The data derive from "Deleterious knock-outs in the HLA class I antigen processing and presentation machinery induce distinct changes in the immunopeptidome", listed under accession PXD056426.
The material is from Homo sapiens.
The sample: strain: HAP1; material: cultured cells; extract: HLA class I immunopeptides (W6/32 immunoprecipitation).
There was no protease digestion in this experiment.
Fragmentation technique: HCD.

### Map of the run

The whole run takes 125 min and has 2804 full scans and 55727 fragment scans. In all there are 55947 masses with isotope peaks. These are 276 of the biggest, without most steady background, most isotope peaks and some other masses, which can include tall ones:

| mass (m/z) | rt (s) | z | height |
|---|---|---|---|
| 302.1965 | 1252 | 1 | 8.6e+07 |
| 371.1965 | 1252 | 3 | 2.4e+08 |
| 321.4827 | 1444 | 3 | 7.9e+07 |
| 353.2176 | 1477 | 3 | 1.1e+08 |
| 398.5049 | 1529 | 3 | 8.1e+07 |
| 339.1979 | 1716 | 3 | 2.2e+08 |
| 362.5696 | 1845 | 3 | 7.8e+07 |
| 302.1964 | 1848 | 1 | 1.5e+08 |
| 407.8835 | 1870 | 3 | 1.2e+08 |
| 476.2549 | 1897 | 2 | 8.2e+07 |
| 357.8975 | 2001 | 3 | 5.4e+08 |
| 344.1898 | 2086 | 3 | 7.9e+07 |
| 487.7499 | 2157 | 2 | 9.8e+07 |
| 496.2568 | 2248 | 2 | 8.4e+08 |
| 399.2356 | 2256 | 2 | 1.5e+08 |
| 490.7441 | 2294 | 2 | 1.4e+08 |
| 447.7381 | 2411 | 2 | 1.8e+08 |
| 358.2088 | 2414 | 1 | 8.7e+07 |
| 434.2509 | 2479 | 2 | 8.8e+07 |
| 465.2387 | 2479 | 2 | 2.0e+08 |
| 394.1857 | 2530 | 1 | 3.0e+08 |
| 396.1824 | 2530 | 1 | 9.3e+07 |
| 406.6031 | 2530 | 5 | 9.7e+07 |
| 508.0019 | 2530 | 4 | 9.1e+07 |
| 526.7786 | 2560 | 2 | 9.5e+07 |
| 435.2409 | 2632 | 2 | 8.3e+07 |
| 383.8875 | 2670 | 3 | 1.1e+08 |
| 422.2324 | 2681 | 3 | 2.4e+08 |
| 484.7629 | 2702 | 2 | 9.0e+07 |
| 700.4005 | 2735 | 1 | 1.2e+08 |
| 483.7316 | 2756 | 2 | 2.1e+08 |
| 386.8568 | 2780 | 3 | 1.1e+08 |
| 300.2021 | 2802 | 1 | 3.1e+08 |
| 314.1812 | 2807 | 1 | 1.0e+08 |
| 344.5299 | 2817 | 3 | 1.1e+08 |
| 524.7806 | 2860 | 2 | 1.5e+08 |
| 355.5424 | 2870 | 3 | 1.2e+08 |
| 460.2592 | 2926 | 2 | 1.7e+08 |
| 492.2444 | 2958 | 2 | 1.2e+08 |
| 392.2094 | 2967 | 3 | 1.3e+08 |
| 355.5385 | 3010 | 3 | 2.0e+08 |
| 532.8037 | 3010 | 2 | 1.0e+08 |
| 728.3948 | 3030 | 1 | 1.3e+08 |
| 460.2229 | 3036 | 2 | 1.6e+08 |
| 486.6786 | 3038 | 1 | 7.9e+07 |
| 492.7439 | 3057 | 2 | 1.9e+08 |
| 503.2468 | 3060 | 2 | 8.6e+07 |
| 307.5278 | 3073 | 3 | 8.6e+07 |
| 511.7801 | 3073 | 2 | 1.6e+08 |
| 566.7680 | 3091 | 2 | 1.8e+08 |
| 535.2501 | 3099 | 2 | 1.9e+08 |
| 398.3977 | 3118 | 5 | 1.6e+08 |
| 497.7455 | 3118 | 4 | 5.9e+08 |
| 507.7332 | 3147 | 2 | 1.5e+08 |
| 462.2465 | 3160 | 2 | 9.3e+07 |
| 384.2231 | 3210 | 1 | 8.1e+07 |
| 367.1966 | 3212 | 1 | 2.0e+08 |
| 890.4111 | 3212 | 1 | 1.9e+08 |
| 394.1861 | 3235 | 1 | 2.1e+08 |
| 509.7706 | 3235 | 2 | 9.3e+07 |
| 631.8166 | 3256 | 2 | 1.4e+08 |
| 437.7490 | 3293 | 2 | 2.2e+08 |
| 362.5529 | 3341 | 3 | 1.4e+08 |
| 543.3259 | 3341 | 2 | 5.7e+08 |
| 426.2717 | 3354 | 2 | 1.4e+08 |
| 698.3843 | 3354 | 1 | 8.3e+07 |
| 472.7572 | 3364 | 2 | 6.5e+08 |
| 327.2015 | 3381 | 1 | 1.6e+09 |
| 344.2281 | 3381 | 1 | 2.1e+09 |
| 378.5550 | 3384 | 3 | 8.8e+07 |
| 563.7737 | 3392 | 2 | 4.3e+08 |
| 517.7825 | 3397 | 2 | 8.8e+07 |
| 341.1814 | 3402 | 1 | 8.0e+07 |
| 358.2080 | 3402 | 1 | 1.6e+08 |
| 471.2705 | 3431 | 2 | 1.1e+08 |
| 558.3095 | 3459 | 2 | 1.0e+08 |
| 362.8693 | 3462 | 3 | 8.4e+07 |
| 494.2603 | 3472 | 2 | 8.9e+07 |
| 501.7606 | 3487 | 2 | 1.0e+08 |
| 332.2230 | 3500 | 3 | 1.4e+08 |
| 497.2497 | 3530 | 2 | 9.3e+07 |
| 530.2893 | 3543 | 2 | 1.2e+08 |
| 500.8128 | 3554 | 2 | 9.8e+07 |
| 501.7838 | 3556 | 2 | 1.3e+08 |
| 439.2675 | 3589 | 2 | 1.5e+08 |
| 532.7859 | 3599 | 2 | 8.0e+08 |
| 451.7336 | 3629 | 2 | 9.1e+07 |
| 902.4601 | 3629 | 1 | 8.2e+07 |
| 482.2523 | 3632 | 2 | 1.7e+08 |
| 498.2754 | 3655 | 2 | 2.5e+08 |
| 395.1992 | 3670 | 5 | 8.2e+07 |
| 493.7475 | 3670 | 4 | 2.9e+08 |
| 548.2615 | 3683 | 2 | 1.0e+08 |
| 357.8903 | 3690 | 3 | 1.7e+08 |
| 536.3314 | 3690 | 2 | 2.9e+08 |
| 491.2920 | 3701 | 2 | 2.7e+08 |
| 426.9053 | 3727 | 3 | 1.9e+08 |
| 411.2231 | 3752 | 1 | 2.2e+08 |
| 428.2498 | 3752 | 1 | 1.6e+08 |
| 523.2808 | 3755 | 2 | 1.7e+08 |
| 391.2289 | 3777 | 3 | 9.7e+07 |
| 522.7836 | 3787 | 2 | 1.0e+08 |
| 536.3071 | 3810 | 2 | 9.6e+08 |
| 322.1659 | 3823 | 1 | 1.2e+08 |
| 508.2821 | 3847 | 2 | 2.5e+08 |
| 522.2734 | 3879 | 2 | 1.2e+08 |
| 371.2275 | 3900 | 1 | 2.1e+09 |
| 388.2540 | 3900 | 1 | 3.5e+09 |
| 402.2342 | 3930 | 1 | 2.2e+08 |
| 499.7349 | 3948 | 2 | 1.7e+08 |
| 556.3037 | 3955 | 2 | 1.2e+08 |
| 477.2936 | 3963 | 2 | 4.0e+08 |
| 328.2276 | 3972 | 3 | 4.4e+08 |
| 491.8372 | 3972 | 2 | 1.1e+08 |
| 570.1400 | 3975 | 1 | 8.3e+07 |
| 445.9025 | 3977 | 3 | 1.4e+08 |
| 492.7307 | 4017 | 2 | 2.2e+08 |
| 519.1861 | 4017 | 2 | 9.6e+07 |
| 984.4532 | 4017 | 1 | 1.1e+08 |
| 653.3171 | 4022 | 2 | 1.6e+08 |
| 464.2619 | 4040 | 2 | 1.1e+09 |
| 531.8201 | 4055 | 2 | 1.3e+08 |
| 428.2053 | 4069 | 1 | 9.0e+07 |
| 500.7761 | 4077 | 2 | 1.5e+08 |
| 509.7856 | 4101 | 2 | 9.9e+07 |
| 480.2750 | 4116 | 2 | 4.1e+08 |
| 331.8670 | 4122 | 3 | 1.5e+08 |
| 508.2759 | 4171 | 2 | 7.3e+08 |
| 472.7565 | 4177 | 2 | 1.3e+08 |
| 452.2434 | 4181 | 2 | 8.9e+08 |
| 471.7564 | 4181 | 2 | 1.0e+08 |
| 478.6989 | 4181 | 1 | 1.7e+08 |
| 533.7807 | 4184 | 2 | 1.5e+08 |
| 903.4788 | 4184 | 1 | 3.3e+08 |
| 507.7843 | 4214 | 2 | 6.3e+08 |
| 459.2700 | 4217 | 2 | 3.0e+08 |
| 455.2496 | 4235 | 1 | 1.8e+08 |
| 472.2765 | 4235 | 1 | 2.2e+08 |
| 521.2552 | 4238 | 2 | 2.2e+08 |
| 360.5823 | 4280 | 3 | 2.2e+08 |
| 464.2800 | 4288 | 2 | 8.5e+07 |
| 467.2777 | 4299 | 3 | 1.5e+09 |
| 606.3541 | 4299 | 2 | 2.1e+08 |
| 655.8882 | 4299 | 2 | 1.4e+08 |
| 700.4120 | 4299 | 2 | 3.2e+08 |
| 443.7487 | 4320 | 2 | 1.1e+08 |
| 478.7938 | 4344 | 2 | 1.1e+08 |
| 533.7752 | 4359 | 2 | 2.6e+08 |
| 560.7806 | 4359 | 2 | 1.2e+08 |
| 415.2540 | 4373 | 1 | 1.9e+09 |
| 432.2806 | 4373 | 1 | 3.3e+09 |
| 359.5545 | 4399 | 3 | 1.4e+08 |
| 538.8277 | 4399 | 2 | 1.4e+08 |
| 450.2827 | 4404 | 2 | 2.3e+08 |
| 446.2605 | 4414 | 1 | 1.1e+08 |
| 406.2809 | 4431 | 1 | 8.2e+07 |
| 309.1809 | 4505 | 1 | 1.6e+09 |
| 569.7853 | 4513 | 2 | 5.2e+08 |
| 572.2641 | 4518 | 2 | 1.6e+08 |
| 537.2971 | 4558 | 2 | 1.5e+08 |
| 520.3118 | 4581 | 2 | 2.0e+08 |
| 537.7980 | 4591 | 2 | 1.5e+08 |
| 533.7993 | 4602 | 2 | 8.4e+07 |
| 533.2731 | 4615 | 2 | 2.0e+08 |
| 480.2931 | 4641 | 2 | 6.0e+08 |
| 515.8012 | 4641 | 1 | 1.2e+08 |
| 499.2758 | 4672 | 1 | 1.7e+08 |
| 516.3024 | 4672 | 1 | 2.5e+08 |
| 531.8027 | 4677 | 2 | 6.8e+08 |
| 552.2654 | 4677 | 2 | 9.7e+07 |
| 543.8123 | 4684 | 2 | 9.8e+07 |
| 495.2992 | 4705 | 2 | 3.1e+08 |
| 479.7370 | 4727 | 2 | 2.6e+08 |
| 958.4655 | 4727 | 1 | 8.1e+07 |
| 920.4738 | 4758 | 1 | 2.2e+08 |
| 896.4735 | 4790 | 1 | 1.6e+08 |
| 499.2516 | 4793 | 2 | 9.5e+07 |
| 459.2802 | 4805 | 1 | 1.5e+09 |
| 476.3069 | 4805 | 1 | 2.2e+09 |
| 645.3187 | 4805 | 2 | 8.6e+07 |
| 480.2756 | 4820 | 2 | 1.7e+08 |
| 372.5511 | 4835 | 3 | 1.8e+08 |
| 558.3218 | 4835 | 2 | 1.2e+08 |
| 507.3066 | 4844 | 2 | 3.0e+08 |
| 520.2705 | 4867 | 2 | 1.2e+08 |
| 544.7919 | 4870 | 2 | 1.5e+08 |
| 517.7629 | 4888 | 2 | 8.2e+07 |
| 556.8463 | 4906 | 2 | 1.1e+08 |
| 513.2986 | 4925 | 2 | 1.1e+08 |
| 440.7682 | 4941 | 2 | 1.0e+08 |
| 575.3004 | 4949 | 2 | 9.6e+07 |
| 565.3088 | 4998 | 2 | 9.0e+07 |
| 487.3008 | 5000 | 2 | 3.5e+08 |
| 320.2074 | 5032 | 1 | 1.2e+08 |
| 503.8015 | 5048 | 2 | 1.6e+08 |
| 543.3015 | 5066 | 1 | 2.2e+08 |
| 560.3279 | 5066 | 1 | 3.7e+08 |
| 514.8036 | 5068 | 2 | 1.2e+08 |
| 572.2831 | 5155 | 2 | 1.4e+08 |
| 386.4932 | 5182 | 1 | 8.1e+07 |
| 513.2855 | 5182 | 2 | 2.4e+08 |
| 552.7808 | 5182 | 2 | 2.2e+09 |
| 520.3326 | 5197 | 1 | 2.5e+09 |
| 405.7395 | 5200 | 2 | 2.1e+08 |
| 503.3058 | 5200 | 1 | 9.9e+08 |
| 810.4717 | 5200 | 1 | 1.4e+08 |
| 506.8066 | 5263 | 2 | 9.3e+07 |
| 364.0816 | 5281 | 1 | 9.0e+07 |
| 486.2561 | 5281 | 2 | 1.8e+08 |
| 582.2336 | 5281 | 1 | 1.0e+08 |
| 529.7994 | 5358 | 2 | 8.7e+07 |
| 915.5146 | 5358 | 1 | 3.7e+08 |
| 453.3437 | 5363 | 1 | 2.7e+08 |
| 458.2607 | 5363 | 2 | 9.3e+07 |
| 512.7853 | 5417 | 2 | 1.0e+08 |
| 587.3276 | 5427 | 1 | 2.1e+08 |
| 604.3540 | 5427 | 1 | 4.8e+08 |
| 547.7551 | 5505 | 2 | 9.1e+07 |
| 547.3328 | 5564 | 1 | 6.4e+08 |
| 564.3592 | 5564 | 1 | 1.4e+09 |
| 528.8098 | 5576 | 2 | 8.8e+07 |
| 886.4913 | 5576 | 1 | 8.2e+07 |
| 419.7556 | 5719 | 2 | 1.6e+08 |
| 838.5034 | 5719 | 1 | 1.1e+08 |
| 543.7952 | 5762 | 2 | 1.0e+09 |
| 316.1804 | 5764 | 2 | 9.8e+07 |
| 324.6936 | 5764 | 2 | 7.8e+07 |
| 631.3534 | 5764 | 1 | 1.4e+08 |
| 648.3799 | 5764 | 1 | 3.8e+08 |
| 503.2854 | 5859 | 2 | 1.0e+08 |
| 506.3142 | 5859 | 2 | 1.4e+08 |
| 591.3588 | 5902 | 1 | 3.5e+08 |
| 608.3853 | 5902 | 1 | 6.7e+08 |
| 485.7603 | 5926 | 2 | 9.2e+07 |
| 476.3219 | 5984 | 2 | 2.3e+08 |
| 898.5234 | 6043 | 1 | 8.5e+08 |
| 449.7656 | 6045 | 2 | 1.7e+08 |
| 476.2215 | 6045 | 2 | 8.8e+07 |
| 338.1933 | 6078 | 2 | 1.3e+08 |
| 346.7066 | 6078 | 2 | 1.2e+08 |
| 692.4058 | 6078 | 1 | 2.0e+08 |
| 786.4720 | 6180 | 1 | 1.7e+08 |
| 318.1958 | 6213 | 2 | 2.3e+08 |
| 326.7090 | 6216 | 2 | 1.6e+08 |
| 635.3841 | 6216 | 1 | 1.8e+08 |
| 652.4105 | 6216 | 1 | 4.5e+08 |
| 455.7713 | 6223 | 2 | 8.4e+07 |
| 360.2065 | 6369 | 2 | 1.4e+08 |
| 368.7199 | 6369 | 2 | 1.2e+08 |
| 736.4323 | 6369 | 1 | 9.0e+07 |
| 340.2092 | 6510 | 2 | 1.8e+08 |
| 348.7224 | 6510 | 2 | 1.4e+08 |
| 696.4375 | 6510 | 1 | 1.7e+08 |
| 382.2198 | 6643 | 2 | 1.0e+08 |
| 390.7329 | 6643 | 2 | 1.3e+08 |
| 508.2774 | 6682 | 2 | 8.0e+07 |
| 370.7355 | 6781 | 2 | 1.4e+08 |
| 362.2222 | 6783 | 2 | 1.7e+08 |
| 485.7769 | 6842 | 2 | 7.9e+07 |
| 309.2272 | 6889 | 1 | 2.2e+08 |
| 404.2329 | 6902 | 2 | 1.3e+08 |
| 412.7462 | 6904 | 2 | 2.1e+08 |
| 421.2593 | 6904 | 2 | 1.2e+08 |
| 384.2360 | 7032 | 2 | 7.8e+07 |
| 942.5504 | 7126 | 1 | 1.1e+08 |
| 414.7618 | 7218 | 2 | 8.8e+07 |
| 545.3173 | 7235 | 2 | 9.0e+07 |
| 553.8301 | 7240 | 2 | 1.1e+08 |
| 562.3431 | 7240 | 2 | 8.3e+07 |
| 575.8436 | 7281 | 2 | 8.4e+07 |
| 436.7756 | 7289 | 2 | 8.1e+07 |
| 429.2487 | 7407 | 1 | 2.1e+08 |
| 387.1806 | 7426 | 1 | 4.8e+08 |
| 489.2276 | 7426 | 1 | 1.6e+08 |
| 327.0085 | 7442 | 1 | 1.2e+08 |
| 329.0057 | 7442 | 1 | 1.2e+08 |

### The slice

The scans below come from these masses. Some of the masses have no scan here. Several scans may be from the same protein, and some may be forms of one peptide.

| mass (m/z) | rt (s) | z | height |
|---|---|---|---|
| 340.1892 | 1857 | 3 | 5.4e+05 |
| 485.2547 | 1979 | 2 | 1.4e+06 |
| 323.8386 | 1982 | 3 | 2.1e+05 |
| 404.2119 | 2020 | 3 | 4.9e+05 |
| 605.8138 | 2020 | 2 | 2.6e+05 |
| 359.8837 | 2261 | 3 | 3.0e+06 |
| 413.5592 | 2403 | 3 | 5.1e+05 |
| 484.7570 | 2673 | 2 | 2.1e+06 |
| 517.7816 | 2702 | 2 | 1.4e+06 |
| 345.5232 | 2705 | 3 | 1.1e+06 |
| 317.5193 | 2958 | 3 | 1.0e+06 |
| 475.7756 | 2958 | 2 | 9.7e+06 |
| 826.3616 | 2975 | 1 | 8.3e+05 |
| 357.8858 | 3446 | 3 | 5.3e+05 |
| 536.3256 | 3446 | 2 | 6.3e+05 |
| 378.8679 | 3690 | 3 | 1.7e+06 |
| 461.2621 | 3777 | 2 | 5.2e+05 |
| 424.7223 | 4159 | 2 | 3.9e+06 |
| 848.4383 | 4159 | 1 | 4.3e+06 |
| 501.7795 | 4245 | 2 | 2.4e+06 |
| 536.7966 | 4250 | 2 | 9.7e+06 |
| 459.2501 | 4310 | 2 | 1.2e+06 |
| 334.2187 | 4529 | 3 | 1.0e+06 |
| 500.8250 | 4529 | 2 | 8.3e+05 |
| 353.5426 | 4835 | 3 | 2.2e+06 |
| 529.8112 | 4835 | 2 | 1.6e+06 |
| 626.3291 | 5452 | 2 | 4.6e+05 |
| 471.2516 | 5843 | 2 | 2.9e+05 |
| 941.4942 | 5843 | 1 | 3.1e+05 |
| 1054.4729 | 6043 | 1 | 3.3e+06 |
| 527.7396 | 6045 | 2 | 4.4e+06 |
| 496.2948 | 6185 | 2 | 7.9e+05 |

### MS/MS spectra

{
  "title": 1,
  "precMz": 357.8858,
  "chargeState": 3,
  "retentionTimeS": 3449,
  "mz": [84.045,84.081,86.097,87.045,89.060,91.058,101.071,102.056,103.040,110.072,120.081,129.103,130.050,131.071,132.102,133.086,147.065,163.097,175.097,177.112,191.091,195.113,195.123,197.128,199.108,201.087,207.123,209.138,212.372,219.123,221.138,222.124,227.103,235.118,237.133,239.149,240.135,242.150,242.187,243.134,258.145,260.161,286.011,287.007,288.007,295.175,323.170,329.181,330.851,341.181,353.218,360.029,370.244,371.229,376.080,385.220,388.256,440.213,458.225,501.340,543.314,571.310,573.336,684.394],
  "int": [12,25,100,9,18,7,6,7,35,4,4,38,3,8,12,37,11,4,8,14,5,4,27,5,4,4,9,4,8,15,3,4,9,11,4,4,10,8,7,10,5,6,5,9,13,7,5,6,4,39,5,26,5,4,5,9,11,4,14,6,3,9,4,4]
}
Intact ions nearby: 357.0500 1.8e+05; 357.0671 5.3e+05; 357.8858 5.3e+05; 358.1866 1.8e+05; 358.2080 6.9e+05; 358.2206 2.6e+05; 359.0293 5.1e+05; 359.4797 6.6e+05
Suggested sequence: KEAEIIKQL, 99%
Ions assigned: 84.045 (E-H2O immonium); 84.081 (K-NH3 immonium); 86.097 (L/I immonium); 101.071 (Q immonium); 102.056 (E immonium); 132.102 (y1+); 240.135 (b2-H2O+); 242.150 (y2-H2O+); 243.134 (y2-NH3+); 258.145 (b2+); 260.161 (y2+); 329.181 (b3+); 370.244 (y3-H2O+); 371.229 (y3-NH3+); 388.256 (y3+); 440.213 (b4-H2O+); 458.225 (b4+); 501.340 (y4+); 543.314 (a5+); 571.310 (b5+); 684.394 (b6+)

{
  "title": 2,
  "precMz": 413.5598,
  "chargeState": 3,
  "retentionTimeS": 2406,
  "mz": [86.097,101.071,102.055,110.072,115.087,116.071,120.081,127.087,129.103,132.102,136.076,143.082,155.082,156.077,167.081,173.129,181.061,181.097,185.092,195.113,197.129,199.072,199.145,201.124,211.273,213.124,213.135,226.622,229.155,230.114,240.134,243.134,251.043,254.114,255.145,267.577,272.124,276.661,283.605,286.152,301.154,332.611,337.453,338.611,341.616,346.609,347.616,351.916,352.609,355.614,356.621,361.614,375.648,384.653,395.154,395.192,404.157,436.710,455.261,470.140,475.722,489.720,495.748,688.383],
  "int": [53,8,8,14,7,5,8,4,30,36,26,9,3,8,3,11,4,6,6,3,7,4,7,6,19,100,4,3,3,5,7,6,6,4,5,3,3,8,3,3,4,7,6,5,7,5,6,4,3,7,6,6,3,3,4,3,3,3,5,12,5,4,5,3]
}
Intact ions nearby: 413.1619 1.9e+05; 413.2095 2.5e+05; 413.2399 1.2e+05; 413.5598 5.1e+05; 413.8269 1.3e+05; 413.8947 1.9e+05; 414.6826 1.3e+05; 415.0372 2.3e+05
Suggested sequence: KEYEKTQTVL, 60%; else none of these, 40%
Ions assigned: 86.097 (L/I immonium); 101.071 (Q immonium); 102.055 (E immonium); 132.102 (y1+); 136.076 (Y immonium); 240.134 (b2-H2O+); 495.748 (b8-H2O++)

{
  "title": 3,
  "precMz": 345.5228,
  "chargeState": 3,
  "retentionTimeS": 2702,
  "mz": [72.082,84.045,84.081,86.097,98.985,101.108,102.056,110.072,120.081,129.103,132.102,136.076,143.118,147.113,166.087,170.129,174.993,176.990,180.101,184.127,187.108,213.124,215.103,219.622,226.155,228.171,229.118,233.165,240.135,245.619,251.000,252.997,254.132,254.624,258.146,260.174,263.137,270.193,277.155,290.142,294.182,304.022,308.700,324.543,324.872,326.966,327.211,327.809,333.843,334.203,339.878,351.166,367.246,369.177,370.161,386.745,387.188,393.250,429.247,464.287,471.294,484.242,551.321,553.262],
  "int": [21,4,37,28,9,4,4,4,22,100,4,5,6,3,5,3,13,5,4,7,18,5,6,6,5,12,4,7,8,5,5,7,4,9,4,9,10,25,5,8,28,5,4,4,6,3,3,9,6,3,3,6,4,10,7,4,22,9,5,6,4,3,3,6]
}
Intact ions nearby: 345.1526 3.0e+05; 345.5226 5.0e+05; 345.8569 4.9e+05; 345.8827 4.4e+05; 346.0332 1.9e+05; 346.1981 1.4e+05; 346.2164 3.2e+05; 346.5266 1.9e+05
Suggested sequence: KEEPSAVKF, 99%
Ions assigned: 72.082 (V immonium); 84.045 (E-H2O immonium); 84.081 (K-NH3 immonium); 101.108 (a1+); 102.056 (E immonium); 120.081 (F immonium); 166.087 (y1+); 240.135 (b2-H2O+); 258.146 (b2+); 277.155 (y2-NH3+); 294.182 (y2+); 369.177 (b3-H2O+); 370.161 (b3-NH3+); 387.188 (b3+); 393.250 (y3+); 464.287 (y4+); 484.242 (b4+); 551.321 (y5+); 553.262 (b5-H2O+)

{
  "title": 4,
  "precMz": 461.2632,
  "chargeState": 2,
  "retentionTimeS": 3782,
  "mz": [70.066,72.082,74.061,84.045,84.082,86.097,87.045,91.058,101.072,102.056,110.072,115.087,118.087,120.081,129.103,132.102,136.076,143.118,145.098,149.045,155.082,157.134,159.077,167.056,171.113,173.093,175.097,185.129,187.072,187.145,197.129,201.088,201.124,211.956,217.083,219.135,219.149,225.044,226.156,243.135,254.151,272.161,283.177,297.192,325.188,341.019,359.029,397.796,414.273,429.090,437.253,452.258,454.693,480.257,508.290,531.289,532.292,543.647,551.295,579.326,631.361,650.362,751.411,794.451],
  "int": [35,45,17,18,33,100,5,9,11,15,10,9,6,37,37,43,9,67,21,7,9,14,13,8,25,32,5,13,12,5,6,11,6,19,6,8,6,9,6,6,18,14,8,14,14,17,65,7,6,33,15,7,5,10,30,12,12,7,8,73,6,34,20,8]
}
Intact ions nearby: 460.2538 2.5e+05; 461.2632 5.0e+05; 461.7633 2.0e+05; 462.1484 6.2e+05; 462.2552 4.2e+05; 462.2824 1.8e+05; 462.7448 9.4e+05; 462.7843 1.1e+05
Suggested sequence: GLTAAAYRV, 99%
Ions assigned: 72.082 (V immonium); 74.061 (T immonium); 86.097 (L/I immonium); 118.087 (y1+); 136.076 (Y immonium); 143.118 (a2+); 171.113 (b2+); 254.151 (b3-H2O+); 272.161 (b3+); 325.188 (b4-H2O+); 437.253 (y3+); 452.258 (precursor-H2O++); 508.290 (y4+); 579.326 (y5+); 650.362 (y6+); 751.411 (y7+)

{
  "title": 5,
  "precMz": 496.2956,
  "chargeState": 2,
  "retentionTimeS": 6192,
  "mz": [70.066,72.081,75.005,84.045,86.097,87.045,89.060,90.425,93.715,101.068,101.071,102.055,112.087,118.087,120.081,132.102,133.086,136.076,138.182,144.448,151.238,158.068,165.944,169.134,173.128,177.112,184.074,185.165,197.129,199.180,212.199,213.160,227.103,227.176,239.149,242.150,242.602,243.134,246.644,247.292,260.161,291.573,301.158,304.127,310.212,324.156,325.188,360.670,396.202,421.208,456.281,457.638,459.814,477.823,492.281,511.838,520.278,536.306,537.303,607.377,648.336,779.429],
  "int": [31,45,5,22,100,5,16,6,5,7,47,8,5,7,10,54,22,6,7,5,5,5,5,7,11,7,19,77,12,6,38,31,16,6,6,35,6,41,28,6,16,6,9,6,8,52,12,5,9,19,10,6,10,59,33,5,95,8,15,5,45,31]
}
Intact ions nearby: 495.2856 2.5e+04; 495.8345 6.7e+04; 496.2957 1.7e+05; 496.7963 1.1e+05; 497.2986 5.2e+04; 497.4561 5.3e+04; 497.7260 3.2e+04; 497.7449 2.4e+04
Suggested sequence: VLPPEPVQL, 99%
Ions assigned: 70.066 (P immonium); 72.081 (V immonium); 84.045 (E-H2O immonium); 86.097 (L/I immonium); 101.071 (Q immonium); 102.055 (E immonium); 132.102 (y1+); 185.165 (a2+); 213.160 (b2+); 242.150 (y2-H2O+); 243.134 (y2-NH3+); 260.161 (y2+); 310.212 (b3+); 324.156 (int(PPE)); 325.188 (int(PVQ)); 421.208 (int(PPEP)); 456.281 (y4+); 520.278 (int(PPEPV)); 536.306 (b5+); 648.336 (int(PPEPVQ)); 779.429 (y7+)

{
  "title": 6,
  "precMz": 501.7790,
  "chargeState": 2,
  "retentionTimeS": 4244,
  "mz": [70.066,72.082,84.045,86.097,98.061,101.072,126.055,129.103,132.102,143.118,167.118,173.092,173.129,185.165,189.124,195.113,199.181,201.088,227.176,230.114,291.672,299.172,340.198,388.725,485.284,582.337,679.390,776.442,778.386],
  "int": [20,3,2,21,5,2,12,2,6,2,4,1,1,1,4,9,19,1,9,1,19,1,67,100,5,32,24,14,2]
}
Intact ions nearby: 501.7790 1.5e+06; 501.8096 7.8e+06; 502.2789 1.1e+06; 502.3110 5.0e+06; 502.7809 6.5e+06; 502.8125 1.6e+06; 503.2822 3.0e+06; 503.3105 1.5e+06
Suggested sequence: ILTETQQGL, 90%
Ions assigned: 84.045 (E-H2O immonium); 86.097 (L/I immonium); 101.072 (Q immonium); 132.102 (y1+); 189.124 (y2+); 199.181 (a2+); 227.176 (b2+); 299.172 (y3-H2O+)

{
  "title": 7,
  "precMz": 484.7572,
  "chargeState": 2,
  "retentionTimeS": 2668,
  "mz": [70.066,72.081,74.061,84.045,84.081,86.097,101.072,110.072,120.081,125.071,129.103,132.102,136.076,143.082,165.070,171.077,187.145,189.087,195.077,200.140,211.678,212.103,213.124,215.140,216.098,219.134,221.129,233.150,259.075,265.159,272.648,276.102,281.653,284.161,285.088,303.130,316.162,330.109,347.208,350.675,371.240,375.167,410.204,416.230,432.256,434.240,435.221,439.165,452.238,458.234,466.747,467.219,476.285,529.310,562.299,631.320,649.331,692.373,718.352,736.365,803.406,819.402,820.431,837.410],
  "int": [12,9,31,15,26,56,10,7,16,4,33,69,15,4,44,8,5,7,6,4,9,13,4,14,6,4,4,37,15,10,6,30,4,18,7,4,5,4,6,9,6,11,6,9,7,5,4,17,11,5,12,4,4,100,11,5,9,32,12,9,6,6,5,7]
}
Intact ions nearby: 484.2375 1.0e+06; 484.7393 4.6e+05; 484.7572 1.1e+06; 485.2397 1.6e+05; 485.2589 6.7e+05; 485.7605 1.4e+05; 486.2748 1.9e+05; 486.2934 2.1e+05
Suggested sequence: KAFSQSSTL, 99%
Ions assigned: 74.061 (T immonium); 84.045 (Q-NH3 immonium); 84.081 (K-NH3 immonium); 86.097 (L/I immonium); 101.072 (Q immonium); 120.081 (F immonium); 132.102 (y1+); 200.140 (b2+); 215.140 (y2-H2O+); 233.150 (y2+); 272.648 (b5-H2O++); 281.653 (b5++); 303.130 (int(SQS)); 316.162 (b6-H2O++); 347.208 (b3+); 410.204 (b8-H2O++); 416.230 (b4-H2O+); 434.240 (b4+); 562.299 (b5+); 631.320 (b6-H2O+); 649.331 (b6+); 718.352 (b7-H2O+); 736.365 (b7+); 819.402 (b8-H2O+); 837.410 (b8+)

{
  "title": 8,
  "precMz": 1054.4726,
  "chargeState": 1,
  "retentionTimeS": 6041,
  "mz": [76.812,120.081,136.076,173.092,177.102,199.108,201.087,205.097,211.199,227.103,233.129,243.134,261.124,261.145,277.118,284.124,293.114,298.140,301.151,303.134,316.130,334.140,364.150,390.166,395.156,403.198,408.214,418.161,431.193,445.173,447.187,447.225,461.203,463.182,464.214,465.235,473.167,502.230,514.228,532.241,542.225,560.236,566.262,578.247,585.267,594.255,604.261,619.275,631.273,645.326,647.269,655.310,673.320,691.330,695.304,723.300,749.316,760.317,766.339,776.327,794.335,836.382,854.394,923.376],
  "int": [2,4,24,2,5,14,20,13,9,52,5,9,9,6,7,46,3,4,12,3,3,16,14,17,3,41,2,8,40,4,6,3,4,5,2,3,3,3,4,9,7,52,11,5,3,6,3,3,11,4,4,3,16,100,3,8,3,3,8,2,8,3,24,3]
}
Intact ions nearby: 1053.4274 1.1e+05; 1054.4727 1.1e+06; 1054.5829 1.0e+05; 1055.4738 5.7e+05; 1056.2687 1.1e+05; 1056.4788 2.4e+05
Suggested sequence: AEYPEGFEI, 99%
Ions assigned: 120.081 (F immonium); 136.076 (Y immonium); 173.092 (a2+); 201.087 (b2+); 243.134 (y2-H2O+); 261.145 (y2+); 284.124 (int(PEG)); 316.130 (int(EGF-H2O)); 334.140 (int(EGF)); 364.150 (b3+); 390.166 (int(EYP)); 408.214 (y3+); 431.193 (int(PEGF)); 447.187 (int(YPEG)); 447.225 (y4-H2O+); 461.203 (b4+); 463.182 (int(EGFE)); 465.235 (y4+); 560.236 (int(PEGFE)); 619.275 (a6+); 647.269 (b6+); 673.320 (y6-H2O+); 691.330 (y6+); 766.339 (a7+); 776.327 (b7-H2O+); 794.335 (b7+); 836.382 (y7-H2O+); 854.394 (y7+); 923.376 (b8+)

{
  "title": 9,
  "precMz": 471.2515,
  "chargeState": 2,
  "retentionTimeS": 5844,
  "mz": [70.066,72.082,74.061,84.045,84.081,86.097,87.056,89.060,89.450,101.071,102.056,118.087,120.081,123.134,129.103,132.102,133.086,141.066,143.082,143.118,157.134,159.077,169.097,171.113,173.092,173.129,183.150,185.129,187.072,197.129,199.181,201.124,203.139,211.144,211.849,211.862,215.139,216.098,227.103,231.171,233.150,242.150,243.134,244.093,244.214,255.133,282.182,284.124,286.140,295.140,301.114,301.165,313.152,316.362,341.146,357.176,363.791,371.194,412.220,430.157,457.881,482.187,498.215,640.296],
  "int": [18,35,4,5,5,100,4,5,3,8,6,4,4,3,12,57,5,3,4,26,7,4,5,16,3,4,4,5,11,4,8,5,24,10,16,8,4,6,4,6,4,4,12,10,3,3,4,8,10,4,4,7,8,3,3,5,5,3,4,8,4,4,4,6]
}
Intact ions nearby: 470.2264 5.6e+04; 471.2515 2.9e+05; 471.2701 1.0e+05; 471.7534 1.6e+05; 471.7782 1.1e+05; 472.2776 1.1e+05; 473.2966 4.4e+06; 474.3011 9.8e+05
Suggested sequence: NEGEPLVAL, 99%
Ions assigned: 70.066 (P immonium); 72.082 (V immonium); 84.045 (E-H2O immonium); 86.097 (L/I immonium); 87.056 (a1+); 102.056 (E immonium); 132.102 (y1+); 143.118 (int(VA-CO)); 159.077 (int(EG-CO)); 171.113 (int(VA)); 183.150 (int(PL-CO)); 185.129 (y2-H2O+); 187.072 (int(EG)); 203.139 (y2+); 211.144 (int(PL)); 216.098 (a2+); 227.103 (int(EP)); 244.093 (b2+); 284.124 (int(GEP)); 301.114 (b3+); 430.157 (b4+); 640.296 (b6+)

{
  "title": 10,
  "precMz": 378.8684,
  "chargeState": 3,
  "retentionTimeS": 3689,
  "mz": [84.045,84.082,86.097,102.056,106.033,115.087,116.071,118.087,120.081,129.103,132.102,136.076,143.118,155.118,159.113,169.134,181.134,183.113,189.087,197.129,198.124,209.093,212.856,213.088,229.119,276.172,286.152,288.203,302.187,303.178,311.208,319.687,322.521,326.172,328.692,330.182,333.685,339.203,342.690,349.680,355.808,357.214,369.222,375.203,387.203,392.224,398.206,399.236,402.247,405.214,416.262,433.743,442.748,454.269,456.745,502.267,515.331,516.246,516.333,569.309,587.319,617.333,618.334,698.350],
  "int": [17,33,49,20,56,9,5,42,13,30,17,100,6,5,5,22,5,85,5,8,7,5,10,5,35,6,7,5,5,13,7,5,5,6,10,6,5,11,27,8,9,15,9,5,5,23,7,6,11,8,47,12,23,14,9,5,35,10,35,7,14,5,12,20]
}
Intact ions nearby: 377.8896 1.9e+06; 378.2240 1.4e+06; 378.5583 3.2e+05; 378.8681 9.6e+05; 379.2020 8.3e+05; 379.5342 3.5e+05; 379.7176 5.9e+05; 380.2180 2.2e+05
Suggested sequence: no confident match
A peptide near this m/z would explain some peaks: KLDPYVQRL/3 at m/z 377.89, with 132.102 (y1+); 288.203 (y2+); 357.214 (b3+); 416.262 (y3+); 454.269 (b4+); 515.331 (y4+); 617.333 (b5+)

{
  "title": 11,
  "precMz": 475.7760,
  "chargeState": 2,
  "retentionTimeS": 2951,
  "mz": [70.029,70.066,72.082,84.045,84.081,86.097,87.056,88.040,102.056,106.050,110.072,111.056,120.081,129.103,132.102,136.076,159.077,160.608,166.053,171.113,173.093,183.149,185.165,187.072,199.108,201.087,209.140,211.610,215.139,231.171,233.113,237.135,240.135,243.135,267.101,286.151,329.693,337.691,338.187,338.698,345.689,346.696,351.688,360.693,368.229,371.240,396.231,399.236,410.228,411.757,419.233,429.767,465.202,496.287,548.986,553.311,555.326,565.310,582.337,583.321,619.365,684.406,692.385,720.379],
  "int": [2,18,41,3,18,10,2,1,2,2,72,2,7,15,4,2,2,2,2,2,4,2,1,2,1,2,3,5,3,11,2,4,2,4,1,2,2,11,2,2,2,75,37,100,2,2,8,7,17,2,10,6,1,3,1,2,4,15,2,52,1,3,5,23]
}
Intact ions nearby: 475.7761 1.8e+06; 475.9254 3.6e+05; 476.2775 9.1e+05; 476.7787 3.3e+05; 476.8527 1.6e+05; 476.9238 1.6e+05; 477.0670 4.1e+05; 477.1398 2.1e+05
Suggested sequence: REIPSHVL, 99%
Ions assigned: 70.066 (P immonium); 72.082 (V immonium); 84.045 (E-H2O immonium); 86.097 (L/I immonium); 102.056 (E immonium); 110.072 (H immonium); 132.102 (y1+); 209.140 (int(HV-CO)); 215.139 (int(EI-CO)); 231.171 (y2+); 237.135 (int(HV)); 240.135 (b4-NH3++); 243.135 (int(EI)); 286.151 (b2+); 351.688 (b6-H2O++); 360.693 (b6++); 368.229 (y3+); 371.240 (a3+); 399.236 (b3+); 410.228 (b7++); 496.287 (b4+); 555.326 (a5+); 565.310 (b5-H2O+); 583.321 (b5+); 692.385 (a6+); 720.379 (b6+)

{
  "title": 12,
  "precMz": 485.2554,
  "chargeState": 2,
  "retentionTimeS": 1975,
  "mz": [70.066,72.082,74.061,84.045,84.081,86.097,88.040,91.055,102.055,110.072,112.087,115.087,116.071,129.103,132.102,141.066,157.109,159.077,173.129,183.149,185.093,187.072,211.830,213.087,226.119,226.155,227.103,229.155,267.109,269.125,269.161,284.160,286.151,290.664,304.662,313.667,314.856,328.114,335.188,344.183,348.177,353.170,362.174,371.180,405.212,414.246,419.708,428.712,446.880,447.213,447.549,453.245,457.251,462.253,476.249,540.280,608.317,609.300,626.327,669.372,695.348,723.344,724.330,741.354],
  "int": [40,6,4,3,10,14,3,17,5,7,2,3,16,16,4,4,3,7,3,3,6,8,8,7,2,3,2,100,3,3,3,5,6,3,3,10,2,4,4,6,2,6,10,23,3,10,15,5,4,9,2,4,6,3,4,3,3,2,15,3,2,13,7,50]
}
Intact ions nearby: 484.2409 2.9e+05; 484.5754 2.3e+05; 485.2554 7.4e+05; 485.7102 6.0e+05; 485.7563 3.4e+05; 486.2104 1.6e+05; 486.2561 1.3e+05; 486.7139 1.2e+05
Suggested sequence: REKPDDPL, 99%
Ions assigned: 70.066 (P immonium); 84.045 (E-H2O immonium); 84.081 (K-NH3 immonium); 86.097 (L/I immonium); 88.040 (D immonium); 102.055 (E immonium); 112.087 (R-NH3 immonium); 132.102 (y1+); 185.093 (int(PD-CO)); 213.087 (int(PD)); 226.155 (int(KP)); 229.155 (y2+); 269.125 (b2-NH3+); 286.151 (b2+); 304.662 (b5-H2O++); 313.667 (b5++); 328.114 (int(PDD)); 344.183 (y3+); 362.174 (b6-H2O++); 371.180 (b6++); 414.246 (b3+); 419.708 (b7++); 476.249 (precursor-H2O++); 608.317 (b5-H2O+); 609.300 (b5-NH3+); 626.327 (b5+); 723.344 (b6-H2O+); 724.330 (b6-NH3+); 741.354 (b6+)

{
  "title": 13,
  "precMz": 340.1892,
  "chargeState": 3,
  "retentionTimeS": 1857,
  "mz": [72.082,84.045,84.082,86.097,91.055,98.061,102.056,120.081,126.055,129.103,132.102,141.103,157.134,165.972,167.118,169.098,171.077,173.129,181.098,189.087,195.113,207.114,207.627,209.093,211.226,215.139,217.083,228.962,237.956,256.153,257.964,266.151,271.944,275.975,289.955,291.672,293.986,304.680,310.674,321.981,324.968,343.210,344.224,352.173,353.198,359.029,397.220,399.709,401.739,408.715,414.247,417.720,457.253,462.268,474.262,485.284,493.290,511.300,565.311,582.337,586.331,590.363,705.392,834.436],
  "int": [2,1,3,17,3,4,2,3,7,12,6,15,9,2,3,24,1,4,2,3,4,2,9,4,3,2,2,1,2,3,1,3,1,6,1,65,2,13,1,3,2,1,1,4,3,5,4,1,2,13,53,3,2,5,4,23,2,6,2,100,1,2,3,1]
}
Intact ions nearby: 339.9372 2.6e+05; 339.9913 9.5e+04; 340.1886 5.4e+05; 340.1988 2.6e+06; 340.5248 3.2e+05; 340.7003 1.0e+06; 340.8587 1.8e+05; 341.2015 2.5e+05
Suggested sequence: AIEDKSRSL, 90%
Ions assigned: 84.045 (E-H2O immonium); 84.082 (K-NH3 immonium); 86.097 (L/I immonium); 102.056 (E immonium); 132.102 (y1+); 157.134 (a2+); 167.118 (b2-H2O+); 353.198 (y6++); 408.715 (y7-H2O++); 417.720 (y7++); 462.268 (y4+); 474.262 (y8++); 590.363 (y5+); 705.392 (y6+); 834.436 (y7+)

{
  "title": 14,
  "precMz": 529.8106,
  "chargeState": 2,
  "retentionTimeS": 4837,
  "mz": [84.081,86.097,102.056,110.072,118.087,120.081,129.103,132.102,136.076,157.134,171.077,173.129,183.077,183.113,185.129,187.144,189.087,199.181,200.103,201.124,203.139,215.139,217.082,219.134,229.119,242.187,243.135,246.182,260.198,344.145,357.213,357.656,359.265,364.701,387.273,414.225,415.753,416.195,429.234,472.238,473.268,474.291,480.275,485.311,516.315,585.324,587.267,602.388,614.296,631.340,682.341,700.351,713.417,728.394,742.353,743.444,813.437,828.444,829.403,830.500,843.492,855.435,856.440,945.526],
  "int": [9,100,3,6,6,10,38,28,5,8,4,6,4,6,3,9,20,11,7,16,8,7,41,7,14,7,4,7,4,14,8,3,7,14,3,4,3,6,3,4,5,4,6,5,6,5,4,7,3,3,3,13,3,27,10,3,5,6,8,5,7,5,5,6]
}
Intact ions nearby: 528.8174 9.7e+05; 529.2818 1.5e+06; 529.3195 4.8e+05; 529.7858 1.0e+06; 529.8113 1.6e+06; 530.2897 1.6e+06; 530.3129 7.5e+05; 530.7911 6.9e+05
Suggested sequence: LDDIKDLKV, 99%
Ions assigned: 84.081 (K-NH3 immonium); 86.097 (L/I immonium); 118.087 (y1+); 201.124 (a2+); 229.119 (b2+); 246.182 (y2+); 344.145 (b3+); 357.213 (int(DIK)); 359.265 (y3+); 415.753 (y7++); 472.238 (int(DDIK)); 473.268 (y8++); 474.291 (y4+); 485.311 (int(KDLK)); 585.324 (b5+); 602.388 (y5+); 682.341 (b6-H2O+); 700.351 (b6+); 813.437 (b7+); 830.500 (y7+); 945.526 (y8+)

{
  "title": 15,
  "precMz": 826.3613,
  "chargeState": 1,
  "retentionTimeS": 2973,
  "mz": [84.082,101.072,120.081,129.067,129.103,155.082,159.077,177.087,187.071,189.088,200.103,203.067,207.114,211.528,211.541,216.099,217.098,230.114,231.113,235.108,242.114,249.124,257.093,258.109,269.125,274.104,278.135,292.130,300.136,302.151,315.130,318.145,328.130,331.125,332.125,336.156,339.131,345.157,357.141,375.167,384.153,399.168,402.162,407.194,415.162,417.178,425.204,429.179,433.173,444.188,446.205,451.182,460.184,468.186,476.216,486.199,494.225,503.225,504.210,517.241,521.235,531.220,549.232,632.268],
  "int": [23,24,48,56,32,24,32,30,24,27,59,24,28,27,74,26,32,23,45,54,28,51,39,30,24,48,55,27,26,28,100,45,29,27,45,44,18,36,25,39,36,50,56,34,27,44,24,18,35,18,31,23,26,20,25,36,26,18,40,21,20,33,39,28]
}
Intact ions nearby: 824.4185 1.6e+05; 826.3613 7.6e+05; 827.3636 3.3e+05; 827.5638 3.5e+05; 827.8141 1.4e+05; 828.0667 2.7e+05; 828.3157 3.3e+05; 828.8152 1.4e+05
Suggested sequence: GAADSFTSA, 99%
Ions assigned: 101.072 (a2+); 120.081 (F immonium); 129.067 (b2+); 159.077 (y2-H2O+); 177.087 (y2+); 200.103 (b3+); 258.109 (int(AAD)); 274.104 (int(ADS)); 278.135 (y3+); 315.130 (b4+); 318.145 (int(SFT-H2O)); 336.156 (int(SFT)); 384.153 (b5-H2O+); 402.162 (b5+); 407.194 (y4-H2O+); 425.204 (y4+); 451.182 (int(DSFT)); 494.225 (y5-H2O+); 521.235 (a6+); 531.220 (b6-H2O+); 549.232 (b6+); 632.268 (b7-H2O+)

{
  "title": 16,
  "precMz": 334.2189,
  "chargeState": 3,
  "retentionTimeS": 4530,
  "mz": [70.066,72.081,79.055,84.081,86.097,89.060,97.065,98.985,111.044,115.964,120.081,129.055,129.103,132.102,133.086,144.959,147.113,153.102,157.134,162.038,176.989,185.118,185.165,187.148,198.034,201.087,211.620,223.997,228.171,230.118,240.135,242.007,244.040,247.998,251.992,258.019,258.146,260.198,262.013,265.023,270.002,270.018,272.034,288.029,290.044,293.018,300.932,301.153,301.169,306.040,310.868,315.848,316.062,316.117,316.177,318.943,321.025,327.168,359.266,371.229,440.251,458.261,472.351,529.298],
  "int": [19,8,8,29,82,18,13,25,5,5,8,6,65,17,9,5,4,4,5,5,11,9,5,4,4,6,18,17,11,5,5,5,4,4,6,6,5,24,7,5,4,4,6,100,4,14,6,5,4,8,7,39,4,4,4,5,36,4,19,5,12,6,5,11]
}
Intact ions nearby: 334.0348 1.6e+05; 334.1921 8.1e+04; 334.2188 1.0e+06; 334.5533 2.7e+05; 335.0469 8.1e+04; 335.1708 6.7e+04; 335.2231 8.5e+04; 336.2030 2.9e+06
Suggested sequence: KELSALVKL, 99%
Ions assigned: 72.081 (V immonium); 84.081 (K-NH3 immonium); 86.097 (L/I immonium); 132.102 (y1+); 240.135 (b2-H2O+); 258.146 (b2+); 260.198 (y2+); 359.266 (y3+); 371.229 (b3+); 440.251 (b4-H2O+); 458.261 (b4+); 472.351 (y4+); 529.298 (b5+)

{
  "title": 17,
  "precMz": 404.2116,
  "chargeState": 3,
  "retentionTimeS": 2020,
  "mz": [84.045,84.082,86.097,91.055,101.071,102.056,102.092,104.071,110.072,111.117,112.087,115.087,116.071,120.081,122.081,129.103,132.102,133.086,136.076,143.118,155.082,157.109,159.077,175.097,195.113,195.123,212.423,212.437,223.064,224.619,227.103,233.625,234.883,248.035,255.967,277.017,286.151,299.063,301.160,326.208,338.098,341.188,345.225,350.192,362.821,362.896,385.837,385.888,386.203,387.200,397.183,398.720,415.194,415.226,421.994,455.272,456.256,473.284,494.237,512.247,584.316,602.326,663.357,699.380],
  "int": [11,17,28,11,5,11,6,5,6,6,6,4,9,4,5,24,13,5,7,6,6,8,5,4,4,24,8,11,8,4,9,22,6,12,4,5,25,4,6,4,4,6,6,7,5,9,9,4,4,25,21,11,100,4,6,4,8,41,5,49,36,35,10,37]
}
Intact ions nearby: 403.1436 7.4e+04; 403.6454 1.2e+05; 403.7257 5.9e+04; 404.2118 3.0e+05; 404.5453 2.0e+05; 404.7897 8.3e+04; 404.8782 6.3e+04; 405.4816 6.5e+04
Suggested sequence: REEPPEQRGL, 99%
Ions assigned: 84.045 (E-H2O immonium); 86.097 (L/I immonium); 101.071 (Q immonium); 102.056 (E immonium); 112.087 (R-NH3 immonium); 132.102 (y1+); 195.113 (int(PP)); 227.103 (int(EP)); 286.151 (b2+); 341.188 (y6-H2O++); 345.225 (y3+); 350.192 (y6++); 387.200 (a3+); 397.183 (b3-H2O+); 398.720 (y7++); 415.194 (b3+); 455.272 (y4-H2O+); 456.256 (y4-NH3+); 473.284 (y4+); 494.237 (b4-H2O+); 512.247 (b4+); 584.316 (y5-H2O+); 602.326 (y5+); 699.380 (y6+)

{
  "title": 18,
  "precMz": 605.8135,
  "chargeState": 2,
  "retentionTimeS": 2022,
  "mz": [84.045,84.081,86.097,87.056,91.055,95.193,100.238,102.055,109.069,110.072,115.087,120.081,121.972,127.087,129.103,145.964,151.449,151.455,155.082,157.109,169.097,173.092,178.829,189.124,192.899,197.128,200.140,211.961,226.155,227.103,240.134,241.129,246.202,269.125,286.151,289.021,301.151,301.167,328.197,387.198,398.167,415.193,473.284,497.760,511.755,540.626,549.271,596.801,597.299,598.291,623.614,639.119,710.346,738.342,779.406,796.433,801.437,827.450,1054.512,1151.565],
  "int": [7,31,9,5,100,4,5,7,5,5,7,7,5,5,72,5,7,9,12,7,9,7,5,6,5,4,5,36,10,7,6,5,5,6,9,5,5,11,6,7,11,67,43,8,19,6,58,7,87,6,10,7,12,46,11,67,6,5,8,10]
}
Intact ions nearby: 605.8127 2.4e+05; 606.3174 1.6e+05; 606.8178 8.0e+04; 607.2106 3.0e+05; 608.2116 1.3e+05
The same neutral mass as scan 17, in a different charge state and at about the same time. Shared peaks include scan 17's b2+, b3+ and y4+.
Suggested sequence: REEPPEQRGL, 99%
Ions assigned: 84.045 (E-H2O immonium); 86.097 (L/I immonium); 102.055 (E immonium); 189.124 (y2+); 227.103 (int(EP)); 269.125 (b2-NH3+); 286.151 (b2+); 328.197 (y3-NH3+); 387.198 (a3+); 398.167 (b3-NH3+); 415.193 (b3+); 473.284 (y4+); 511.755 (b8++); 597.299 (precursor-NH3++); 710.346 (a6+); 738.342 (b6+); 779.406 (y7-NH3+); 796.433 (y7+); 1054.512 (y9+)

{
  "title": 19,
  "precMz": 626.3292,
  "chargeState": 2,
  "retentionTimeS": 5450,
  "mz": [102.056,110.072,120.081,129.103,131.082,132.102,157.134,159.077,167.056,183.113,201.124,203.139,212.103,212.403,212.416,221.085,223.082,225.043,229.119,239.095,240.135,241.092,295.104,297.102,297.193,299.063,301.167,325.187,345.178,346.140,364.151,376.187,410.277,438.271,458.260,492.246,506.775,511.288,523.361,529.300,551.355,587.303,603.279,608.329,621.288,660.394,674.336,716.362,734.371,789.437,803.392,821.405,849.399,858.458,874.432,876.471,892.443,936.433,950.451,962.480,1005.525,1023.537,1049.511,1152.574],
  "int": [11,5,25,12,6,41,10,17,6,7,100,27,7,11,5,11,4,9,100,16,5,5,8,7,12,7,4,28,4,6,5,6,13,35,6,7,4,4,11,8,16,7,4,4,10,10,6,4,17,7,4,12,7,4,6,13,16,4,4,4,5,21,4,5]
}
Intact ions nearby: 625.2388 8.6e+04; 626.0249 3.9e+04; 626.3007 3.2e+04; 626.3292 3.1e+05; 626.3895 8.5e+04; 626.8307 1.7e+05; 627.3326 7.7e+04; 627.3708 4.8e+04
Suggested sequence: VEFSEKELSAL, 99%
Ions assigned: 102.056 (E immonium); 120.081 (F immonium); 131.082 (int(SA-CO)); 132.102 (y1+); 159.077 (int(SA)); 201.124 (a2+); 203.139 (y2+); 229.119 (b2+); 345.178 (int(SEK)); 346.140 (int(EFS-H2O)); 364.151 (int(EFS)); 376.187 (b3+); 458.260 (int(KELS)); 492.246 (int(FSEK)); 660.394 (y6+); 789.437 (y7+); 821.405 (a7+); 849.399 (b7+); 858.458 (y8-H2O+); 876.471 (y8+); 962.480 (b8+); 1005.525 (y9-H2O+); 1023.537 (y9+); 1049.511 (b9+); 1152.574 (y10+)

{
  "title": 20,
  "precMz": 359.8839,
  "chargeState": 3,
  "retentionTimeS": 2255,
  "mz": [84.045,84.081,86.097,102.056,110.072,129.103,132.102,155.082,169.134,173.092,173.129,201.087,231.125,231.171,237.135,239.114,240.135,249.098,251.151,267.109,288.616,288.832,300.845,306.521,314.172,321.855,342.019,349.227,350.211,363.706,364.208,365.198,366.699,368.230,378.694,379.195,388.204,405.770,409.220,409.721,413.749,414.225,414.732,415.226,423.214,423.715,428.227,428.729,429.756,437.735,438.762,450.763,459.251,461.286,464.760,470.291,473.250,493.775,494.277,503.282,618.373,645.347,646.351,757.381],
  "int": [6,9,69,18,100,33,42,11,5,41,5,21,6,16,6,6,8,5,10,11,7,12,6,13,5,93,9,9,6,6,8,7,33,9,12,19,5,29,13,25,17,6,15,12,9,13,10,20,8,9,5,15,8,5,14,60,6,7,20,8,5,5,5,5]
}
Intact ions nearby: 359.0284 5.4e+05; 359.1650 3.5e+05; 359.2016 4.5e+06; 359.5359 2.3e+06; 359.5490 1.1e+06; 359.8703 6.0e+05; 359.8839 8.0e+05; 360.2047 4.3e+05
Suggested sequence: no peptide assigned

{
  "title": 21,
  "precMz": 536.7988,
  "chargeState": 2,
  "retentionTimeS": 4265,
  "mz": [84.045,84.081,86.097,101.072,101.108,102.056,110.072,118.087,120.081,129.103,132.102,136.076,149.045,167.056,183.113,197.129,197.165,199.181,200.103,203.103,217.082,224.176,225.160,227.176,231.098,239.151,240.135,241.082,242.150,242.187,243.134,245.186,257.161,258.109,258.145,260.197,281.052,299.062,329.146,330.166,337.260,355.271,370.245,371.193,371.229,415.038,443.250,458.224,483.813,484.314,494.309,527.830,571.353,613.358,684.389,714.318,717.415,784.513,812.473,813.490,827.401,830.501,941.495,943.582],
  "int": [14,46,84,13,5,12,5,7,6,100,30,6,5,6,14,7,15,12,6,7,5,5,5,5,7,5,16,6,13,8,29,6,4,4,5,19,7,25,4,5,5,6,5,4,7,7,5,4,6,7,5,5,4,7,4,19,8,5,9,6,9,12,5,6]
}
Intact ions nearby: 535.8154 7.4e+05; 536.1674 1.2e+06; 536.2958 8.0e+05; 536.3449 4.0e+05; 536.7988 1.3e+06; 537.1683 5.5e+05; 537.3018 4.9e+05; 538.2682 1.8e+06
Suggested sequence: KELIEAQEL, 99%
Ions assigned: 84.045 (E-H2O immonium); 84.081 (K-NH3 immonium); 86.097 (L/I immonium); 101.072 (Q immonium); 101.108 (a1+); 102.056 (E immonium); 132.102 (y1+); 240.135 (b2-H2O+); 243.134 (y2-H2O+); 258.145 (b2+); 329.146 (int(EAQ)); 371.193 (y3-H2O+); 371.229 (b3+); 484.314 (b4+); 613.358 (b5+); 684.389 (b6+); 941.495 (b8+)
Likely also present: KLISELQKL/2 at m/z 536.34, with 242.187 (b2+); 260.197 (y2+); 355.271 (b3+); 717.415 (y6+); 830.501 (y7+); 943.582 (y8+)

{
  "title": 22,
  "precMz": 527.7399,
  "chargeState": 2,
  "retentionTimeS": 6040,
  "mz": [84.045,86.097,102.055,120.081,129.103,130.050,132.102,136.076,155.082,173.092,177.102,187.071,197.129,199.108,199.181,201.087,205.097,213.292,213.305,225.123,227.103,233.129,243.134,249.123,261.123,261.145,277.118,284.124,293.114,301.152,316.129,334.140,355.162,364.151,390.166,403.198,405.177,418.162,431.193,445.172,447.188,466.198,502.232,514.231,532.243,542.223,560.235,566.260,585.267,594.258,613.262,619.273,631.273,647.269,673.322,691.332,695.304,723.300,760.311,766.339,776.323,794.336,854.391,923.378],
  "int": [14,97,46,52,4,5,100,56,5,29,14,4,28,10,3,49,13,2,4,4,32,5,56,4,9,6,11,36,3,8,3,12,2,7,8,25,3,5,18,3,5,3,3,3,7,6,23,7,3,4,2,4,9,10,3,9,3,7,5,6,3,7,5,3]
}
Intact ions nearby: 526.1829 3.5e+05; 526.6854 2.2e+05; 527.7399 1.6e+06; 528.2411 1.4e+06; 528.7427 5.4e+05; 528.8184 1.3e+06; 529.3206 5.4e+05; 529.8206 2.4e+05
Same neutral mass as scan 8, at another charge and at about the same time. Recurring here: scan 8's b2+, b3+, b6+, b7+, b8+, y2+, y6+ and y7+.
Suggested sequence: AEYPEGFEI, 99%
Ions assigned: 84.045 (E-H2O immonium); 86.097 (L/I immonium); 102.055 (E immonium); 120.081 (F immonium); 132.102 (y1+); 136.076 (Y immonium); 173.092 (a2+); 177.102 (int(GF-CO)); 187.071 (int(EG)); 199.108 (int(PE-CO)); 201.087 (b2+); 205.097 (int(GF)); 227.103 (int(PE)); 233.129 (int(YP-CO)); 243.134 (y2-H2O+); 249.123 (int(FE-CO)); 261.123 (int(YP)); 261.145 (y2+); 277.118 (int(FE)); 284.124 (int(PEG)); 293.114 (int(EY)); 316.129 (int(EGF-H2O)); 334.140 (int(EGF)); 364.151 (b3+); 390.166 (int(EYP)); 431.193 (int(PEGF)); 447.188 (int(YPEG)); 560.235 (int(PEGFE)); 619.273 (a6+); 647.269 (b6+); 673.322 (y6-H2O+); 691.332 (y6+); 766.339 (a7+); 776.323 (b7-H2O+); 794.336 (b7+); 854.391 (y7+); 923.378 (b8+)

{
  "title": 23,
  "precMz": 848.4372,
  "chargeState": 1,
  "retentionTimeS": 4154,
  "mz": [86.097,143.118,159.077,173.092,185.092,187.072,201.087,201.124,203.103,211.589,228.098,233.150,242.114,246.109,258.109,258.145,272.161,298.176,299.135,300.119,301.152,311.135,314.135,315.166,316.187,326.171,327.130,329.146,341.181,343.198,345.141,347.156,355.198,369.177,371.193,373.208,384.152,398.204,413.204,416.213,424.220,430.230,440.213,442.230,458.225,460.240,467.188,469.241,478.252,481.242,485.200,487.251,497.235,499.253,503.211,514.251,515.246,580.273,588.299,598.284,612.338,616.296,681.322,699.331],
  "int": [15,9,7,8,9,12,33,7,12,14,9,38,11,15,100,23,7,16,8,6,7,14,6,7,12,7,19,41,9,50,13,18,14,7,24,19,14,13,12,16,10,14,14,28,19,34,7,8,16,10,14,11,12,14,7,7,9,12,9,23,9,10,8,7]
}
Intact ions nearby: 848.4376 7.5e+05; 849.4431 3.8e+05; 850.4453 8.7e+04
Suggested sequence: AEGLSGTTL, 99%
Ions assigned: 86.097 (L/I immonium); 173.092 (a2+); 201.087 (b2+); 228.098 (int(SGT-H2O)); 233.150 (y2+); 246.109 (int(SGT)); 258.109 (b3+); 258.145 (int(GLS)); 315.166 (int(GLSG)); 316.187 (y3-H2O+); 343.198 (a4+); 347.156 (int(SGTT)); 371.193 (b4+); 373.208 (y4-H2O+); 430.230 (a5+); 440.213 (b5-H2O+); 458.225 (b5+); 460.240 (y5-H2O+); 478.252 (y5+); 487.251 (a6+); 497.235 (b6-H2O+); 515.246 (b6+); 588.299 (a7+); 598.284 (b7-H2O+); 616.296 (b7+); 699.331 (b8-H2O+)

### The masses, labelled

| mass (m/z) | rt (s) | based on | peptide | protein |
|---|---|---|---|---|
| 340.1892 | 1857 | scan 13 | AIEDKSRSL | DSP |
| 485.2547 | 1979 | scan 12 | REKPDDPL | NDUFA11 |
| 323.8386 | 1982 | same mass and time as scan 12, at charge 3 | REKPDDPL | NDUFA11 |
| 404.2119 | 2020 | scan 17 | REEPPEQRGL | PITHD1 |
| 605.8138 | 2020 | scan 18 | REEPPEQRGL | PITHD1 |
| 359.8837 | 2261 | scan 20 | unlabelled | - |
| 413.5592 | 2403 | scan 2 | KEYEKTQTVL (uncertain) | SLMAP, if the peptide is right |
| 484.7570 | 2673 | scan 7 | KAFSQSSTL | ZNF91 (or a close relative) |
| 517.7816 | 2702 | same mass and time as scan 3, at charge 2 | KEEPSAVKF | MKI67 |
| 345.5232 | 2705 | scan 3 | KEEPSAVKF | MKI67 |
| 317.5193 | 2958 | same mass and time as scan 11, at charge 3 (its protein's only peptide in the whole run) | REIPSHVL | ELOC (rests on one peptide) |
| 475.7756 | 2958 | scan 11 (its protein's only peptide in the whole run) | REIPSHVL | ELOC (rests on one peptide) |
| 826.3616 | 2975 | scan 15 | GAADSFTSA | MKI67 |
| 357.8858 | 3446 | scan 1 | KEAEIIKQL | RNF20 |
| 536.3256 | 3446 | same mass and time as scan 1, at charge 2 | KEAEIIKQL | RNF20 |
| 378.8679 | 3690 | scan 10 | unlabelled | - |
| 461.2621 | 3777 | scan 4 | GLTAAAYRV | NDUFA11 |
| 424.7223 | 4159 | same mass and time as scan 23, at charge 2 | AEGLSGTTL | RABAC1 |
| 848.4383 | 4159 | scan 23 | AEGLSGTTL | RABAC1 |
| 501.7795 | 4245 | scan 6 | ILTETQQGL | ANKRD17 |
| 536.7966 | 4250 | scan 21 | KELIEAQEL | SLMAP |
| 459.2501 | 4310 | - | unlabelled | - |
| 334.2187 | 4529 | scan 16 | KELSALVKL | SUGT1 |
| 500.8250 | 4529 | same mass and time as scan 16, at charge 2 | KELSALVKL | SUGT1 |
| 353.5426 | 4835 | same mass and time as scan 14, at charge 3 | LDDIKDLKV | MOV10 |
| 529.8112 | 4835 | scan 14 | LDDIKDLKV | MOV10 |
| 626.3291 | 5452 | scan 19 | VEFSEKELSAL | SUGT1 |
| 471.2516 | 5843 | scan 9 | NEGEPLVAL | ETFDH |
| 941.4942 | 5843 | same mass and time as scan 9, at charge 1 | NEGEPLVAL | ETFDH |
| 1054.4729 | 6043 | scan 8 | AEYPEGFEI | ACSL4 |
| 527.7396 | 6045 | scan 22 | AEYPEGFEI | ACSL4 |
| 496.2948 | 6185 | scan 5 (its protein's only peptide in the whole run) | VLPPEPVQL | OSBPL9 (rests on one peptide) |

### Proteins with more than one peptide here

- Scans 3 and 15: 2 peptides of Proliferation marker protein Ki-67 (MKI67, P46013). These scans cover residues 2734-2742 and 2937-2945 of its 3256 residues.
- Scans 4 and 12: 2 peptides of NADH dehydrogenase [ubiquinone] 1 alpha subcomplex subunit 11 (NDUFA11, Q86Y39). These scans cover residues 33-41 and 81-88 of its 141 residues.
- Scans 16 and 19: 2 peptides of Protein SGT1 homolog (SUGT1, Q9Y2Z0). These scans cover residues 199-212 of its 365 residues.